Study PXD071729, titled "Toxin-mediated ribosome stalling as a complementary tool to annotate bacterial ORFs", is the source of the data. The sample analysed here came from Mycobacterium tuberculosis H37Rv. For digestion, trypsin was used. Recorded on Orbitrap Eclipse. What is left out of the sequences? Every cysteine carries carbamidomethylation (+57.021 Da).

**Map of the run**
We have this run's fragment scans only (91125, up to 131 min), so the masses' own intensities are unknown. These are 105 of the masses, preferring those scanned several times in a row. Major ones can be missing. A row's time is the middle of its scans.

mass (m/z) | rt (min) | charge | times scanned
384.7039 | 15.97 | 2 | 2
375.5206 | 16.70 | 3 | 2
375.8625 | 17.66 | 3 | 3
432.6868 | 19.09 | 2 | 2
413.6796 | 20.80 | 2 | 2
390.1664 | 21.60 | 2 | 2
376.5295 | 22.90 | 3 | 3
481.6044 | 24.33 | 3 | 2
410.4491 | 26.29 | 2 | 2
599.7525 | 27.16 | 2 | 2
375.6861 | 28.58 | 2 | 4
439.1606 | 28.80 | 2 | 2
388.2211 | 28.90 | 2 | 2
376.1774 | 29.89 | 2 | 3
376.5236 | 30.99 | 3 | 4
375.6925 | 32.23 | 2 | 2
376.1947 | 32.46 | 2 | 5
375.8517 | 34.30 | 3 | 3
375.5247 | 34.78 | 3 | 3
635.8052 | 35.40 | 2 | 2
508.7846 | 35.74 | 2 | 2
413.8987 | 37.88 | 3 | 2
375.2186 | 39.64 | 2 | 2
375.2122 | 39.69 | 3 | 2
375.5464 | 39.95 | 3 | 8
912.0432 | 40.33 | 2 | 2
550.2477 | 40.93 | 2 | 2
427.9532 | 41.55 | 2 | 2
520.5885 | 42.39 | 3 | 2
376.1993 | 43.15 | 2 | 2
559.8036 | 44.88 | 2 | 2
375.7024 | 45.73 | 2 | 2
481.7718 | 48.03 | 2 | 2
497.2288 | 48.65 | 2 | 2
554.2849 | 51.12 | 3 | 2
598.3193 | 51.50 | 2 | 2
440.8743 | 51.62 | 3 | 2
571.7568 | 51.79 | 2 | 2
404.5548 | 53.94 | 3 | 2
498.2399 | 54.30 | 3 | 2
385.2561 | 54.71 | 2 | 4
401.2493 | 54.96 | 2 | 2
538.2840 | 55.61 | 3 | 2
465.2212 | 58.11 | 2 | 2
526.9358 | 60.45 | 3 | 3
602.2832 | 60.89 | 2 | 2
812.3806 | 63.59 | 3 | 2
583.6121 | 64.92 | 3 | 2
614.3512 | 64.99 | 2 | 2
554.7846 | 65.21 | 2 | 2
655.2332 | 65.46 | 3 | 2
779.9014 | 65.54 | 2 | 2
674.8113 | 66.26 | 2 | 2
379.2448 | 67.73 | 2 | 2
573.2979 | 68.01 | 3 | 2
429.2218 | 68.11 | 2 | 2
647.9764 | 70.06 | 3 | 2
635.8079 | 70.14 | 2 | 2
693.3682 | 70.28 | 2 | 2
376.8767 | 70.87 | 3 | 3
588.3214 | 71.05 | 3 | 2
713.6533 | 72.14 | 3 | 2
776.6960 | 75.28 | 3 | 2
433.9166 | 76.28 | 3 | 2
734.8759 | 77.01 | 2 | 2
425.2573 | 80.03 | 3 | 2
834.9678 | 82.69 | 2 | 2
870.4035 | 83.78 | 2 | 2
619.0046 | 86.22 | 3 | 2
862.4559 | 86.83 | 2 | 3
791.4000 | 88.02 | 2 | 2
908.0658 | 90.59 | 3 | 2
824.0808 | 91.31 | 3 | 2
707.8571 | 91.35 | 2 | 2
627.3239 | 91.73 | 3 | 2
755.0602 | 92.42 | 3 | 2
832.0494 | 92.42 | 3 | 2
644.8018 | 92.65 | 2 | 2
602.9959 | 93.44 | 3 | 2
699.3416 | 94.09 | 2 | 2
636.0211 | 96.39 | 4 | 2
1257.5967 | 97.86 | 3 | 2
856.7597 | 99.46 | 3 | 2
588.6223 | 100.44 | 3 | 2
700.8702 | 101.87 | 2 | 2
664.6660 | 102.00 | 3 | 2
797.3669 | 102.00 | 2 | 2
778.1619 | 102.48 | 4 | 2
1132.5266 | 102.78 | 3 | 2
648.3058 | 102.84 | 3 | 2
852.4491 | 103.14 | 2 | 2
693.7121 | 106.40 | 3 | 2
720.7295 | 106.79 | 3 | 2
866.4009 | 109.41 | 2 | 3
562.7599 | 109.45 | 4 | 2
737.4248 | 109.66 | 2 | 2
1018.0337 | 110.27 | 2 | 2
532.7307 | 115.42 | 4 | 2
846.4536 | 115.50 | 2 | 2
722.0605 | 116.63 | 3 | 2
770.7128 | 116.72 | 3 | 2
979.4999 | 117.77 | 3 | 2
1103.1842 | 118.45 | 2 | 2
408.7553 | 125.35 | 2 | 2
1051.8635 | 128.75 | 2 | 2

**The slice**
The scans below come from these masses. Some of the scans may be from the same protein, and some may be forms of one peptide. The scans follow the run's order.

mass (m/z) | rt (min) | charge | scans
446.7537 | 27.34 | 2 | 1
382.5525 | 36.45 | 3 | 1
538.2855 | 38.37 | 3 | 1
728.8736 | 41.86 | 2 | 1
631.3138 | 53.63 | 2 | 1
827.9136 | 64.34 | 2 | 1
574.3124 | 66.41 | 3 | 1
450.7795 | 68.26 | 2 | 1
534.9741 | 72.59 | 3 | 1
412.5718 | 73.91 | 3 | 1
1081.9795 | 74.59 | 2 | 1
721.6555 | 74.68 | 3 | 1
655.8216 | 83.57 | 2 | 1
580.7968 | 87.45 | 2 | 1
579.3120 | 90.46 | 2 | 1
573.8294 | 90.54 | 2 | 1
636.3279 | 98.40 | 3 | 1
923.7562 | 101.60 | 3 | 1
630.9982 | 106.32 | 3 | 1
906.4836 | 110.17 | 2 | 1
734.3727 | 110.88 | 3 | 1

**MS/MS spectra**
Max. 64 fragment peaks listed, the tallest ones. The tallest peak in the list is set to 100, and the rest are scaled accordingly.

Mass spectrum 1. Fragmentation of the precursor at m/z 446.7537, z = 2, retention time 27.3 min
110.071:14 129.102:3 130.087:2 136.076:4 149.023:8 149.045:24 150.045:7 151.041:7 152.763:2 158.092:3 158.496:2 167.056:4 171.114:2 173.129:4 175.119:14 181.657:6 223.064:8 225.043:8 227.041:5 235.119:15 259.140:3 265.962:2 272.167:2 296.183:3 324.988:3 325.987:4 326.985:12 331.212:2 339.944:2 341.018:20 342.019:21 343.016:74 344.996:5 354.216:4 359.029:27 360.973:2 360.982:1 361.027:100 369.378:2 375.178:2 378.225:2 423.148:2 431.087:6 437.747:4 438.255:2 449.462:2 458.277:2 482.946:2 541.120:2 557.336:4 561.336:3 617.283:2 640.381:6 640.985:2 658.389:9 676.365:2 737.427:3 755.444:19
Peptide candidates: {"HPTVSPVR": "confident"}
From: Cell division protein ZapE (Rv2670c, I6Y1G3)
Assigned peaks: 110.071 [H immonium], 158.092 [y1-NH3], 175.119 [y1], 235.119 [b2], 354.216 [y3-NH3], 378.225 [y7++], 437.747 [precursor-H2O++], 458.277 [y4], 557.336 [y5], 640.381 [y6-H2O], 658.389 [y6], 737.427 [y7-H2O], 755.444 [y7]

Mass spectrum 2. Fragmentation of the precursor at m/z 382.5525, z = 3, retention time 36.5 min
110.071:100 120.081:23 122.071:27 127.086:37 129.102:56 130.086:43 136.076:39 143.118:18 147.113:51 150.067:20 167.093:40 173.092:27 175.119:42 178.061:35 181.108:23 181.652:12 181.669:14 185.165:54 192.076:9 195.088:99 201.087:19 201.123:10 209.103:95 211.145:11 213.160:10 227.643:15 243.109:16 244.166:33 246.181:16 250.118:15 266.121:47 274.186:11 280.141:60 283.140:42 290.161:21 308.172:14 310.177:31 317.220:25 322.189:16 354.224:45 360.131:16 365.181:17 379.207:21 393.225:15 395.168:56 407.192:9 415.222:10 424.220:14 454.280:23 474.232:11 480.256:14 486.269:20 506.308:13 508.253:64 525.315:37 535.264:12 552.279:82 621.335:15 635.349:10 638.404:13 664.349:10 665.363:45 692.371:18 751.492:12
Peptide candidates: {"GHAELIAHAVK": "confident"}
From: Riboflavin biosynthesis protein (ribF, I6X5C9)
Assigned peaks: 110.071 [H immonium], 129.102 [y1-H2O], 130.086 [y1-NH3], 147.113 [y1], 167.093 [a2], 195.088 [b2], 227.643 [y4++], 246.181 [y2], 266.121 [b3], 280.141 [internal AHA], 308.172 [internal HAV], 317.220 [y3], 322.189 [internal IAH], 379.207 [internal AHAV], 393.225 [internal IAHA], 395.168 [b4], 415.222 [b8++], 454.280 [y4], 480.256 [a5], 508.253 [b5], 525.315 [y5], 621.335 [b6], 638.404 [y6], 692.371 [b7], 751.492 [y7]

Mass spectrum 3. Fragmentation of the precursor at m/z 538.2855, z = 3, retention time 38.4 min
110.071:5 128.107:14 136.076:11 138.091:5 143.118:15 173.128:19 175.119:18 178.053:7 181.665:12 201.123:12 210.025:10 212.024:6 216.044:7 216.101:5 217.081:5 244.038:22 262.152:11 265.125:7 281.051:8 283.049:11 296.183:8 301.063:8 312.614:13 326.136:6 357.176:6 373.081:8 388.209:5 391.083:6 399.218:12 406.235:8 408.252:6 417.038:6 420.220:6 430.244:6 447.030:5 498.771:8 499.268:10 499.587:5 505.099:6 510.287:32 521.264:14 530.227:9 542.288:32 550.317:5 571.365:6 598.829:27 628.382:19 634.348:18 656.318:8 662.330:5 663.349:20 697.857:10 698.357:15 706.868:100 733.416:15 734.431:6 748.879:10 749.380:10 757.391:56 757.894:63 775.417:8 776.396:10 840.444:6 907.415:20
Peptide candidates: {"VTSELSHTQGELRR": "confident"}
From: Peptide chain release factor 2 (prfB, P9WHG1)
Assigned peaks: 110.071 [H immonium], 173.128 [a2], 175.119 [y1], 201.123 [b2], 430.244 [y7++], 498.771 [y8++], 499.268 [y8++ isotope], 542.288 [y9++], 598.829 [y10++], 663.349 [y11++], 697.857 [y12-H2O++], 698.357 [y12-NH3++], 706.868 [y12++], 748.879 [y13-NH3++], 749.380 [y13-NH3++ isotope], 757.391 [y13++], 757.894 [y13++ isotope]

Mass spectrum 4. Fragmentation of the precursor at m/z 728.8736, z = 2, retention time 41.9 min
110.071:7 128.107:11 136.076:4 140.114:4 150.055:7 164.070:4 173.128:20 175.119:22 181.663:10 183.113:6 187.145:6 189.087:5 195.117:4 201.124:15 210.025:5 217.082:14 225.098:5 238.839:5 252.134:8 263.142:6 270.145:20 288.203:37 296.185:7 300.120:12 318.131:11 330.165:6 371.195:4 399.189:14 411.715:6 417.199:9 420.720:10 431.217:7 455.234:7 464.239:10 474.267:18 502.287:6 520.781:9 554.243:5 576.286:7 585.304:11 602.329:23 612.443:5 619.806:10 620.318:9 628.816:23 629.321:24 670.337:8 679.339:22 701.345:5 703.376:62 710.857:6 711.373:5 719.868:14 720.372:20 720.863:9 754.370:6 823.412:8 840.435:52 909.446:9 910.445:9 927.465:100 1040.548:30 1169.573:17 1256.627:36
Relative to scan 3, this peptide measures about 156.10 Da lighter. Shared peaks include scan 3's b2 and y1. Shifted by that mass, divided by the ion's charge: scan 3's y8++ to 420.720 (y7++ here), y9++ to 464.239 (y8++ here), y10++ to 520.781 (y9++ here), y11++ to 585.304 (y10++ here), y12++ to 628.816 (y11++ here).
Peptide candidates: {"VTSELSHTQGELR": "confident"}
From: Peptide chain release factor 2 (prfB, P9WHG1)
Assigned peaks: 110.071 [H immonium], 173.128 [a2], 175.119 [y1], 183.113 [b2-H2O], 189.087 [internal TS], 201.124 [b2], 217.082 [internal SE], 225.098 [internal SH], 270.145 [b3-H2O], 288.203 [y2], 300.120 [internal TSE-H2O], 318.131 [internal TSE], 330.165 [internal SEL], 399.189 [b4-H2O], 411.715 [y7-H2O++], 417.199 [b4], 420.720 [y7++], 431.217 [internal TSEL], 455.234 [y8-H2O++], 464.239 [y8++], 474.267 [y4], 520.781 [y9++], 585.304 [y10++], 602.329 [y5], 619.806 [y11-H2O++], 628.816 [y11++], 629.321 [y11++ isotope], 670.337 [y12-H2O++], 679.339 [y12++], 703.376 [y6], 719.868 [precursor-H2O++], 720.372 [precursor-H2O++ isotope], 754.370 [b7], 823.412 [y7-NH3], 840.435 [y7], 909.446 [y8-H2O], 910.445 [y8-NH3], 927.465 [y8], 1040.548 [y9], 1256.627 [y11]

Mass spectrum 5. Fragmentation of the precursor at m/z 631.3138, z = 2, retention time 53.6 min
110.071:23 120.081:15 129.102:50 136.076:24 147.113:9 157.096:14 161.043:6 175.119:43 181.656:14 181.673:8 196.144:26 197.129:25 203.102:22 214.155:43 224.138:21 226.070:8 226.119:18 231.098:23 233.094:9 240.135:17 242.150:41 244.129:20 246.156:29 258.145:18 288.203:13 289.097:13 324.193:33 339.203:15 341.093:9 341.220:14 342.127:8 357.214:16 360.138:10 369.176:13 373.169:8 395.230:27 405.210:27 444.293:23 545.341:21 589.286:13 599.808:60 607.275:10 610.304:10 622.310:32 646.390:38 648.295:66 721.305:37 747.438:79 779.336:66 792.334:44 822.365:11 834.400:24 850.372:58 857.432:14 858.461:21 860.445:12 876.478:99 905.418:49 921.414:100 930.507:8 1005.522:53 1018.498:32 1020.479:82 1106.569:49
Peptide candidates: {"QLVAAMGADTER": "confident"}
From: Riboflavin biosynthesis protein (ribF, I6X5C9)
Assigned peaks: 175.119 [y1], 214.155 [a2], 224.138 [b2-H2O], 242.150 [b2], 324.193 [b3-NH3], 341.220 [b3], 395.230 [b4-NH3], 405.210 [y3], 622.310 [precursor-H2O++], 648.295 [y6], 779.336 [y7], 850.372 [y8], 921.414 [y9], 1020.479 [y10]
Probably mixed in: GVTEETTTGVLR/2 at m/z 631.83, with 157.096 [b2], 258.145 [b3], 288.203 [y2], 444.293 [y4], 545.341 [y5], 646.390 [y6], 747.438 [y7], 876.478 [y8], 1005.522 [y9], 1106.569 [y10]

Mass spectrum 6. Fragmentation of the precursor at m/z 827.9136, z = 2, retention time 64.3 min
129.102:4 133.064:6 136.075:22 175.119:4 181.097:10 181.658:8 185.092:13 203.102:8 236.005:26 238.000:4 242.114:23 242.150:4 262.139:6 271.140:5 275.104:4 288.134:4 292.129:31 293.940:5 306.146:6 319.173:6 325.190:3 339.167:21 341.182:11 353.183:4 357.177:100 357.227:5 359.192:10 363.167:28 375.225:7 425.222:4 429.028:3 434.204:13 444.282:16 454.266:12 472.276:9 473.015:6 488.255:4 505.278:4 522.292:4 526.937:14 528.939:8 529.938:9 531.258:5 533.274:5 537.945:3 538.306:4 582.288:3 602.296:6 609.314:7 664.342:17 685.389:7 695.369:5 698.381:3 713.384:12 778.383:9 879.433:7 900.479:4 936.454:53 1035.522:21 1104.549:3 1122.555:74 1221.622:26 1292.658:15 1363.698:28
Peptide candidates: {"YQAAVSVGTNPTFSGR": "confident"}
From: Riboflavin biosynthesis protein (ribF, I6X5C9)
Assigned peaks: 136.075 [Y immonium], 175.119 [y1], 242.150 [internal AAV], 271.140 [internal QAA], 275.104 [b2-NH3], 292.129 [b2], 319.173 [y3], 363.167 [b3], 434.204 [b4], 505.278 [a5], 533.274 [b5], 602.296 [b6-H2O], 664.342 [y6], 778.383 [y7], 879.433 [y8], 936.454 [y9], 1035.522 [y10], 1104.549 [y11-H2O], 1122.555 [y11], 1221.622 [y12], 1292.658 [y13], 1363.698 [y14]

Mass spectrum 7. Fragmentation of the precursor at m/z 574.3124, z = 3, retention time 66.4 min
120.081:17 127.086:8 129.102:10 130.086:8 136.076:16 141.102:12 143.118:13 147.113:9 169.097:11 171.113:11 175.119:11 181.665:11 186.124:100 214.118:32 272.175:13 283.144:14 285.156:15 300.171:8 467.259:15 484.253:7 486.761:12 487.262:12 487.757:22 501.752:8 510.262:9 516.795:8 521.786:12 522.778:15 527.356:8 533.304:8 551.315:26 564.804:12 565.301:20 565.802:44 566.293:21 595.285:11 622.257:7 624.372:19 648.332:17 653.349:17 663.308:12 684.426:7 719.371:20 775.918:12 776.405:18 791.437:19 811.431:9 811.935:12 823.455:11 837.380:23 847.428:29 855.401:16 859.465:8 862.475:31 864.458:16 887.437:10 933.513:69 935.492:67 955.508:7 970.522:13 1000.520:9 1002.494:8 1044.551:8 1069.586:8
Peptide candidates: {"VALSSGHVFGIGGAGHVR": "probable"}
From: Putative cystathionine beta-lyase (Rv2294, P9WQ83)
Assigned peaks: 120.081 [F immonium], 143.118 [a2], 171.113 [b2], 175.119 [y1], 653.349 [y7], 719.371 [y15++], 775.918 [y16++], 811.431 [y17++], 811.935 [y17++ isotope], 823.455 [y9], 955.508 [b10], 970.522 [y10], 1069.586 [y11]

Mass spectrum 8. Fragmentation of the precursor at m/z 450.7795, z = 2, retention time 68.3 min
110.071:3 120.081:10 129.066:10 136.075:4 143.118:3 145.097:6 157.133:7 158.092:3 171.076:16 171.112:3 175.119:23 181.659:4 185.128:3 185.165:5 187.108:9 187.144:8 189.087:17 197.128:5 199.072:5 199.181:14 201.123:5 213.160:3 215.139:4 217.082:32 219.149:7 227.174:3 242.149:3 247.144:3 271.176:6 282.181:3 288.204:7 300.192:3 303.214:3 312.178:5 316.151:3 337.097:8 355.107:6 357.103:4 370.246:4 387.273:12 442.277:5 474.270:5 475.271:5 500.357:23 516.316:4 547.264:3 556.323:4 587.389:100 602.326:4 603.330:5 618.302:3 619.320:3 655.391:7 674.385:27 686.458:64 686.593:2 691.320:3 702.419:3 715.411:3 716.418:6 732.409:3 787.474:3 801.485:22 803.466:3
Peptide candidates: {"LLSALVER": "probable"}
From: Cell division protein ZapE (Rv2670c, I6Y1G3)
Assigned peaks: 158.092 [y1-NH3], 175.119 [y1], 199.181 [a2], 227.174 [b2], 516.316 [y4], 674.385 [y6], 787.474 [y7]

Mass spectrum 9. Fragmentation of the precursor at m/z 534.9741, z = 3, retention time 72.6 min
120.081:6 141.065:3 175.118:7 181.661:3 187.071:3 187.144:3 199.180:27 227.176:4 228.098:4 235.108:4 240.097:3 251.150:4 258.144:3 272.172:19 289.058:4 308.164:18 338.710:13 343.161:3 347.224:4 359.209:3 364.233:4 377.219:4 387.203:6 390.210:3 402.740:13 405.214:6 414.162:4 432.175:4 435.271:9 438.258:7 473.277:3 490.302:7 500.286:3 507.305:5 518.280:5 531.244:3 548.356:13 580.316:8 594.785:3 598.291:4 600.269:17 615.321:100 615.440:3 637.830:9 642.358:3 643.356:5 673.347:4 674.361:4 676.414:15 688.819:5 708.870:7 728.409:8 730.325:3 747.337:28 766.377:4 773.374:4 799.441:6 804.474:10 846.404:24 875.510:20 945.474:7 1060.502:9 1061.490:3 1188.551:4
Peptide candidates: {"LHLALQQAIPQQSR": "confident"}
From: Possible acyl-CoA dehydrogenase FadE36 (fadE36, O69727)
Assigned peaks: 175.118 [y1], 251.150 [b2], 308.164 [y5++], 338.710 [b6++], 364.233 [b3], 390.210 [y3], 402.740 [b7++], 435.271 [b4], 438.258 [b8++], 548.356 [b5], 598.291 [y5-NH3], 615.321 [y5], 676.414 [b6], 728.409 [y6], 799.441 [y7], 804.474 [b7], 875.510 [b8]
Probably mixed in: LISTGADVVFGCHAR/3 at m/z 534.94, with 227.176 [b2], 600.269 [y5], 747.337 [y6], 846.404 [y7], 945.474 [y8], 1060.502 [y9], 1188.551 [y11]

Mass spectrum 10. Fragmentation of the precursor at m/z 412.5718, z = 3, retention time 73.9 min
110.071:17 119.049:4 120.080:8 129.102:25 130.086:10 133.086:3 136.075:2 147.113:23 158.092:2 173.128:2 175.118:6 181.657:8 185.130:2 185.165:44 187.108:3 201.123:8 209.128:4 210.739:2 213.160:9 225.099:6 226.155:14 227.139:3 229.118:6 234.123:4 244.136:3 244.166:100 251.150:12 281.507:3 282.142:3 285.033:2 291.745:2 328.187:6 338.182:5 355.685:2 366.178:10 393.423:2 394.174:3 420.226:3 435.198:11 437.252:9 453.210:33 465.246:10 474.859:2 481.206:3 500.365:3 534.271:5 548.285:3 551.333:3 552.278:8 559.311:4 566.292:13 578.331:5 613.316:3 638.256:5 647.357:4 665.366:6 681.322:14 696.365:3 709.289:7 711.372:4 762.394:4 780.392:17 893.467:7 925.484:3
Peptide candidates: {"VLVDLHSIDPK": "confident"}
From: Possible acyl-CoA dehydrogenase FadE36 (fadE36, O69727)
Assigned peaks: 110.071 [H immonium], 129.102 [y1-H2O], 130.086 [y1-NH3], 147.113 [y1], 185.165 [a2], 213.160 [b2], 226.155 [y2-H2O], 227.139 [y2-NH3], 244.166 [y2], 328.187 [internal LVD], 338.182 [internal LHS], 366.178 [internal DLH], 453.210 [internal DLHS], 465.246 [internal VDLH], 559.311 [y5], 696.365 [y6]

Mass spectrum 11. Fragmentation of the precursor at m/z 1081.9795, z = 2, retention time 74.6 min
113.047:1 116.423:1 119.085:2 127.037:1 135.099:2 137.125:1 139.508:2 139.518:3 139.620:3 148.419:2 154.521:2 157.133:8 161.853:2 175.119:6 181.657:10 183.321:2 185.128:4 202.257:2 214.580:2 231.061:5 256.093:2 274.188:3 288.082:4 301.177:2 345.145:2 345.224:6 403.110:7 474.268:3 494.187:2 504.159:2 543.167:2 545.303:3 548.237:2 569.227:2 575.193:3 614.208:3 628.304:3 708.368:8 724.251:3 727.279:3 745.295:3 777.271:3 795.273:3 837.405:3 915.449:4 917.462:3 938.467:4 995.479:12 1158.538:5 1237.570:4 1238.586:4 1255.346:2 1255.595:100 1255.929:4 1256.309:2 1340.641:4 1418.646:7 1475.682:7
Peptide candidates: {"AIDDGDTGYPYGTEYAEAVR": "confident"}
From: Putative cystathionine beta-lyase (Rv2294, P9WQ83)
Assigned peaks: 157.133 [a2], 175.119 [y1], 185.128 [b2], 231.061 [internal DD], 274.188 [y2], 288.082 [internal DDG], 345.224 [y3], 403.110 [internal DDGD], 474.268 [y4], 545.303 [y5], 548.237 [internal PYGTE], 569.227 [b6-H2O], 628.304 [y11++], 708.368 [y6], 727.279 [b8-H2O], 745.295 [b8], 837.405 [y7], 938.467 [y8], 995.479 [y9], 1158.538 [y10], 1237.570 [y11-H2O], 1238.586 [y11-NH3], 1255.595 [y11], 1418.646 [y12], 1475.682 [y13]

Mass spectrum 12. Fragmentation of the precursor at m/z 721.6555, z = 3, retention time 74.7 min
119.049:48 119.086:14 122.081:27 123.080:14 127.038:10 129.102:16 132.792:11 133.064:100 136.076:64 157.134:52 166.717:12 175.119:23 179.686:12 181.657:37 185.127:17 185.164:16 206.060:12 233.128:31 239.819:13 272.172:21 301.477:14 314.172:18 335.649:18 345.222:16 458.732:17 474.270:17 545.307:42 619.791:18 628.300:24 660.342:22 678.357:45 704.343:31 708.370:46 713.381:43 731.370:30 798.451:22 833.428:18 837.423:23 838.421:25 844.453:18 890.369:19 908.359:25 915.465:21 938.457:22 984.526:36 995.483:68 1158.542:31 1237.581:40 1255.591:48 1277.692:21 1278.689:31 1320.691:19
The same neutral mass as scan 11, at another charge and at about the same time. Shared peaks include that scan's y5, y6, y7, y8, y9, y10, y11 and y11++.
Peptide candidates: {"AIDDGDTGYPYGTEYAEAVR": "confident"}
From: Putative cystathionine beta-lyase (Rv2294, P9WQ83)
Assigned peaks: 136.076 [Y immonium], 157.134 [a2], 175.119 [y1], 185.127 [b2], 345.222 [y3], 474.270 [y4], 545.307 [y5], 619.791 [y11-NH3++], 628.300 [y11++], 708.370 [y6], 837.423 [y7], 890.369 [b9-H2O], 908.359 [b9], 938.457 [y8], 995.483 [y9], 1158.542 [y10], 1237.581 [y11-H2O], 1255.591 [y11]

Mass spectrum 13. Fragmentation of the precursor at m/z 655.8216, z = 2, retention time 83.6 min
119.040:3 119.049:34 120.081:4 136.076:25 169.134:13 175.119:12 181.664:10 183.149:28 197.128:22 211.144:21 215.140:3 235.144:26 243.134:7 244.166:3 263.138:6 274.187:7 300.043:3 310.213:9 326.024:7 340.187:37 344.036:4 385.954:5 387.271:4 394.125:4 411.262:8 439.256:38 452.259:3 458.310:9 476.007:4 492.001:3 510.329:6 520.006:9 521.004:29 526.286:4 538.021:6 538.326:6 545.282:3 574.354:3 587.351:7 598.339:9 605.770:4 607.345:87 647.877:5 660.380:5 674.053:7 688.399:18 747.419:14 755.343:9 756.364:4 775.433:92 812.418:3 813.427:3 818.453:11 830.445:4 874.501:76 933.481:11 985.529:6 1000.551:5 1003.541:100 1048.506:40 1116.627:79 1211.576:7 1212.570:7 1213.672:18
Peptide candidates: {"VYDDASSWLVR": "confident"}
From: Possible acyl-CoA dehydrogenase FadE36 (fadE36, O69727)
Assigned peaks: 136.076 [Y immonium], 175.119 [y1], 235.144 [a2], 263.138 [b2], 274.187 [y2], 387.271 [y3], 660.380 [y5], 747.419 [y6], 818.453 [y7], 933.481 [y8], 1048.506 [y9], 1211.576 [y10], 1212.570 [y10 isotope]

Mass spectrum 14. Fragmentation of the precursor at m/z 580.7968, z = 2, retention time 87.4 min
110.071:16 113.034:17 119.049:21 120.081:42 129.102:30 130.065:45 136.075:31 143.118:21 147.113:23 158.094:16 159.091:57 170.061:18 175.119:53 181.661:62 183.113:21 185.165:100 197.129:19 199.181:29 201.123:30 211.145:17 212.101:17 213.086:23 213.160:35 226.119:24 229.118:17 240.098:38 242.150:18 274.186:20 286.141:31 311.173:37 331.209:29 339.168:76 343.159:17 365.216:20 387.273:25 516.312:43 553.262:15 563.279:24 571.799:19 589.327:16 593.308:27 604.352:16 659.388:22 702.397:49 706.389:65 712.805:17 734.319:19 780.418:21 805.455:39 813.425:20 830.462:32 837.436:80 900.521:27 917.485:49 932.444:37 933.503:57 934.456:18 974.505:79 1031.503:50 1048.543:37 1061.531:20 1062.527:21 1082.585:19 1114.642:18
Peptide candidates: {"WGSQWELVR": "confident"}
From: Possible acyl-CoA dehydrogenase FadE36 (fadE36, O69727)
Assigned peaks: 158.094 [y1-NH3], 159.091 [W immonium], 175.119 [y1], 274.186 [y2], 387.273 [y3], 516.312 [y4], 571.799 [precursor-H2O++], 702.397 [y5], 813.425 [y6-NH3], 830.462 [y6], 917.485 [y7], 974.505 [y8]
Probably mixed in: LDGAVIFDGVR/2 at m/z 581.32, with 229.118 [b2], 286.141 [b3], 331.209 [y3], 593.308 [y5], 706.389 [y6], 805.455 [y7], 1048.543 [y10]

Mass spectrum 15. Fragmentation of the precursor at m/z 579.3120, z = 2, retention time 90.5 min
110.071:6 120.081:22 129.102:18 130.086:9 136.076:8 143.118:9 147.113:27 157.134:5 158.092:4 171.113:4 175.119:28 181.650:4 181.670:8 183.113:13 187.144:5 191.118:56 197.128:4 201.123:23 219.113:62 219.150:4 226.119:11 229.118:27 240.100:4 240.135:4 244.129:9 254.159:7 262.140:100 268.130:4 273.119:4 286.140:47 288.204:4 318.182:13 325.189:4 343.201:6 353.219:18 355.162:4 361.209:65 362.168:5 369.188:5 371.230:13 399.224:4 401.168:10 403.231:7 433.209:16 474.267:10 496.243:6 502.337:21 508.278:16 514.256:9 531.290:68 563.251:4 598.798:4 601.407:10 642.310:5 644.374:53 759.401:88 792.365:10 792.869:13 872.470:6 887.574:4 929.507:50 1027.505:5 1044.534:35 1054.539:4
Peptide candidates: {"LDGLDLGALDR": "confident"}
From: Possible acyl-CoA dehydrogenase FadE36 (fadE36, O69727)
Assigned peaks: 143.118 [internal GL-CO], 158.092 [y1-NH3], 171.113 [internal GL], 175.119 [y1], 201.123 [a2], 229.118 [b2], 268.130 [b3-H2O], 273.119 [y2-NH3], 286.140 [b3], 371.230 [a4], 399.224 [b4], 401.168 [internal DGLD], 403.231 [y3], 474.267 [y4], 496.243 [b5-H2O], 514.256 [b5], 531.290 [y5], 644.374 [y6], 759.401 [y7], 929.507 [y9], 1027.505 [y10-NH3], 1044.534 [y10]

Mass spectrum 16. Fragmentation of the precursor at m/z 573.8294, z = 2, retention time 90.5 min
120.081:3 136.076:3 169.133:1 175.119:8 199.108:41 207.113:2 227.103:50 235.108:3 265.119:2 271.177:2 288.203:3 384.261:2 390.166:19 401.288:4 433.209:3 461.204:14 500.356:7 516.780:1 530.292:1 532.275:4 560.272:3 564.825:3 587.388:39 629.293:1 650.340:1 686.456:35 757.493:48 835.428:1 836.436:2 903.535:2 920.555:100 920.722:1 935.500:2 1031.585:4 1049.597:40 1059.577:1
Peptide candidates: {"SISSNAVSILR": "possible", "SISSNASVILR": "unlikely"}
The peaks leave doubt about the order of one residue pair.
From: Uncharacterized protein (ERS007739_05233, A0A916LGU2), if the peptide is right
Assigned peaks, assuming the first: 175.119 [y1], 271.177 [y2-NH3], 288.203 [y2], 384.261 [y3-NH3], 401.288 [y3], 532.275 [a6], 560.272 [b6], 564.825 [precursor-H2O++], 587.388 [y5]

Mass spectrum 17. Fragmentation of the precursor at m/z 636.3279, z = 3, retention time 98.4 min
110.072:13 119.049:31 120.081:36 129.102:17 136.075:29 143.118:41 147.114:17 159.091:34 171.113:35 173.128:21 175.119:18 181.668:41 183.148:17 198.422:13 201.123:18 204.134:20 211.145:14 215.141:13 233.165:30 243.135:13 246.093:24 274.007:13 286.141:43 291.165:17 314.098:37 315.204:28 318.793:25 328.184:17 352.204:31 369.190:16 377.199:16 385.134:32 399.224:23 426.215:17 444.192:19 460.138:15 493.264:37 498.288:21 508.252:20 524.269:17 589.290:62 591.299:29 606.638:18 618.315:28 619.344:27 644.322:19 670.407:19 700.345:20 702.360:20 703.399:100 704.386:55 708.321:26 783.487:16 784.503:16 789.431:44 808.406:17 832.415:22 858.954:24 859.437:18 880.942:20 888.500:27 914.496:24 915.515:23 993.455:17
Peptide candidates: {"AHPADVLPLWVAEM(ox)DVK": "likely"}
From: Putative cystathionine beta-lyase (Rv2294, P9WQ83), if the peptide is right
Assigned peaks: 110.072 [H immonium], 129.102 [y1-H2O], 147.114 [y1], 159.091 [W immonium], 377.199 [b4], 508.252 [y4], 591.299 [b6], 704.386 [b7], 708.321 [y6], 880.942 [b16++], 914.496 [b9], 993.455 [y8]

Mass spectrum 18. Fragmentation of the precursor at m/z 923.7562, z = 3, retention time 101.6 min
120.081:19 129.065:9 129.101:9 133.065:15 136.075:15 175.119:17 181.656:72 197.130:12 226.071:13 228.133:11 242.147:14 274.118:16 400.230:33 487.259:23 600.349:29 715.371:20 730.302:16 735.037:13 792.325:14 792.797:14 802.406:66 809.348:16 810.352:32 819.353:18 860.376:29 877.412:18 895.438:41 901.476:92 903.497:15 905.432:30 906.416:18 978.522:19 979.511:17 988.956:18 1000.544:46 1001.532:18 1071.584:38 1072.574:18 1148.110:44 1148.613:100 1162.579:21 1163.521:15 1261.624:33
Peptide candidates: {"ELGFDDAASDEM(ox)TEGLAVVSDLSGPAR isolated at M+1": "probable"}
From: Putative cystathionine beta-lyase (Rv2294, P9WQ83)
Assigned peaks: 120.081 [F immonium], 175.119 [y1], 400.230 [y4], 487.259 [y5], 600.349 [y6], 715.371 [y7], 730.302 [b7-H2O], 802.406 [y8], 819.353 [b8], 901.476 [y9], 1000.544 [y10], 1071.584 [y11]

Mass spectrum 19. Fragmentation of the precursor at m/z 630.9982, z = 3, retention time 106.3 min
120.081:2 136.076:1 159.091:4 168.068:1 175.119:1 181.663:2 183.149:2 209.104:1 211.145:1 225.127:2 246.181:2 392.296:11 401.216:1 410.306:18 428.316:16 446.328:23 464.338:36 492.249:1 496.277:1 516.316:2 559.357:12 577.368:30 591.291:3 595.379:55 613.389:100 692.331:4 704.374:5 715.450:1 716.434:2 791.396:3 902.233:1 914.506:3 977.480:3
Peptide candidates: {"AHPADVLPLWVAEMDVK": "probable"}
From: Putative cystathionine beta-lyase (Rv2294, P9WQ83)
Assigned peaks: 159.091 [W immonium], 209.104 [b2], 246.181 [y2], 401.216 [b8++], 492.249 [y4], 591.291 [b6], 692.331 [y6], 704.374 [b7], 791.396 [y7], 914.506 [b9], 977.480 [y8]

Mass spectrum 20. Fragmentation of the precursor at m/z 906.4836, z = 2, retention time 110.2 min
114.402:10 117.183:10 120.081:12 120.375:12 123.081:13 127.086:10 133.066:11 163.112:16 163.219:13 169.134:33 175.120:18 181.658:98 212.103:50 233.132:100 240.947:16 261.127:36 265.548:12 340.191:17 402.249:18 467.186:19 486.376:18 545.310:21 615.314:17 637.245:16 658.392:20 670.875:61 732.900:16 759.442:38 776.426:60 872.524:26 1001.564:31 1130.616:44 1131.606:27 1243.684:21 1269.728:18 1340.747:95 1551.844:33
Peptide candidates: {"M(ox)IPNPLEELTLEQLR": "confident"}
From: Putative cystathionine beta-lyase (Rv2294, P9WQ83)
Assigned peaks: 175.120 [y1], 212.103 [internal PN], 233.132 [a2], 261.127 [b2], 340.191 [internal PLE], 545.310 [y4], 658.392 [y5], 670.875 [y11++], 759.442 [y6], 776.426 [y13++], 872.524 [y7], 1001.564 [y8], 1130.616 [y9], 1243.684 [y10], 1340.747 [y11], 1551.844 [y13]

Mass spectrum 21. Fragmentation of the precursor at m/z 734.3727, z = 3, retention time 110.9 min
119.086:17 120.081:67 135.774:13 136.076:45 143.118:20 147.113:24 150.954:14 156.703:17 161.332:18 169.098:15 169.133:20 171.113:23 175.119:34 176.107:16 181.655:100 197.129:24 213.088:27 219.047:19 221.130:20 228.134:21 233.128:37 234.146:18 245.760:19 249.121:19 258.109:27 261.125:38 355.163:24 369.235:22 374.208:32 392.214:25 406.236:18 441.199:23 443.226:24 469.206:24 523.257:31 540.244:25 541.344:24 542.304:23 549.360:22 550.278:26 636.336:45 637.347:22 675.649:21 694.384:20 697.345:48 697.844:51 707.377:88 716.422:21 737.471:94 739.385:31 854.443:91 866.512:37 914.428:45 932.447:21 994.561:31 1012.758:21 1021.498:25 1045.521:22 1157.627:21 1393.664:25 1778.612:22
Peptide candidates: {"FTPYLSVPGAENAFALMSASK": "probable"}
From: Putative cystathionine beta-lyase (Rv2294, P9WQ83)
Assigned peaks: 120.081 [F immonium], 136.076 [Y immonium], 147.113 [y1], 221.130 [a2], 234.146 [y2], 249.121 [b2], 258.109 [internal GAE], 355.163 [internal PGAE], 374.208 [y4-H2O], 392.214 [y4], 469.206 [internal PGAEN], 523.257 [y5], 540.244 [internal PGAENA], 636.336 [y6], 697.345 [y14++], 697.844 [y14++ isotope], 707.377 [y7], 854.443 [y8], 1393.664 [y14]

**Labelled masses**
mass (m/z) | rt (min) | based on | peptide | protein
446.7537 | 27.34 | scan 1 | HPTVSPVR | Cell division protein ZapE (I6Y1G3)
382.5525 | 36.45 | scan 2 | GHAELIAHAVK | ribF
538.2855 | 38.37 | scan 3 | VTSELSHTQGELRR | prfB
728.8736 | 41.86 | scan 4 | VTSELSHTQGELR | prfB
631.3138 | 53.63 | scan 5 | QLVAAMGADTER | ribF
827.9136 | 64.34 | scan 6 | YQAAVSVGTNPTFSGR | ribF
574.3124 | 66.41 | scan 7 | VALSSGHVFGIGGAGHVR | Rv2294
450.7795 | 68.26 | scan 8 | LLSALVER | Cell division protein ZapE (I6Y1G3)
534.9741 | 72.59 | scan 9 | LHLALQQAIPQQSR | fadE36
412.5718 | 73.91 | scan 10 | VLVDLHSIDPK | fadE36
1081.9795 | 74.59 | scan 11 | AIDDGDTGYPYGTEYAEAVR | Rv2294
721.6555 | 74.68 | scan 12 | AIDDGDTGYPYGTEYAEAVR | Rv2294
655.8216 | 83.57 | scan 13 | VYDDASSWLVR | fadE36
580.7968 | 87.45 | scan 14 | WGSQWELVR | fadE36
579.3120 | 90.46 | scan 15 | LDGLDLGALDR | fadE36
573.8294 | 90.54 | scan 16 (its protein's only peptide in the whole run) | SISSNAVSILR (only a guess) | Uncharacterized protein (A0A916LGU2), if the peptide is right (rests on one peptide)
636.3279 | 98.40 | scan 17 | AHPADVLPLWVAEM(ox)DVK (uncertain) | Rv2294, if the peptide is right
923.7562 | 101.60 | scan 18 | ELGFDDAASDEM(ox)TEGLAVVSDLSGPAR isolated at M+1 | Rv2294
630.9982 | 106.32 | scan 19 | AHPADVLPLWVAEMDVK | Rv2294
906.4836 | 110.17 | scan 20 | M(ox)IPNPLEELTLEQLR | Rv2294
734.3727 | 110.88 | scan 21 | FTPYLSVPGAENAFALMSASK | Rv2294

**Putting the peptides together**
- Scans 1 and 8: 2 peptides of Cell division protein ZapE (Rv2670c, I6Y1G3). These scans cover residues 31-38 and 184-191 of its 369 residues.
- Scans 2, 5 and 6: 3 peptides of Riboflavin biosynthesis protein (ribF, I6X5C9). These scans cover residues 37-47, 258-273 and 312-323 of its 331 residues.
- Scans 3 and 4: 2 peptides of Peptide chain release factor 2 (prfB, P9WHG1). These scans cover residues 54-67 of its 371 residues.
- Scans 7, 11, 12, 18, 19, 20 and 21: 6 peptides of Putative cystathionine beta-lyase (Rv2294, P9WQ83). These scans cover residues 1-15, 25-41, 53-72, 217-237, 331-357 and 365-382 of its 407 residues. Scan 17 may belong here too.
- Scans 9, 10, 13, 14 and 15: 5 peptides of Possible acyl-CoA dehydrogenase FadE36 (fadE36, O69727). These scans cover residues 7-17, 46-56, 140-150, 171-179 and 192-205 of its 351 residues.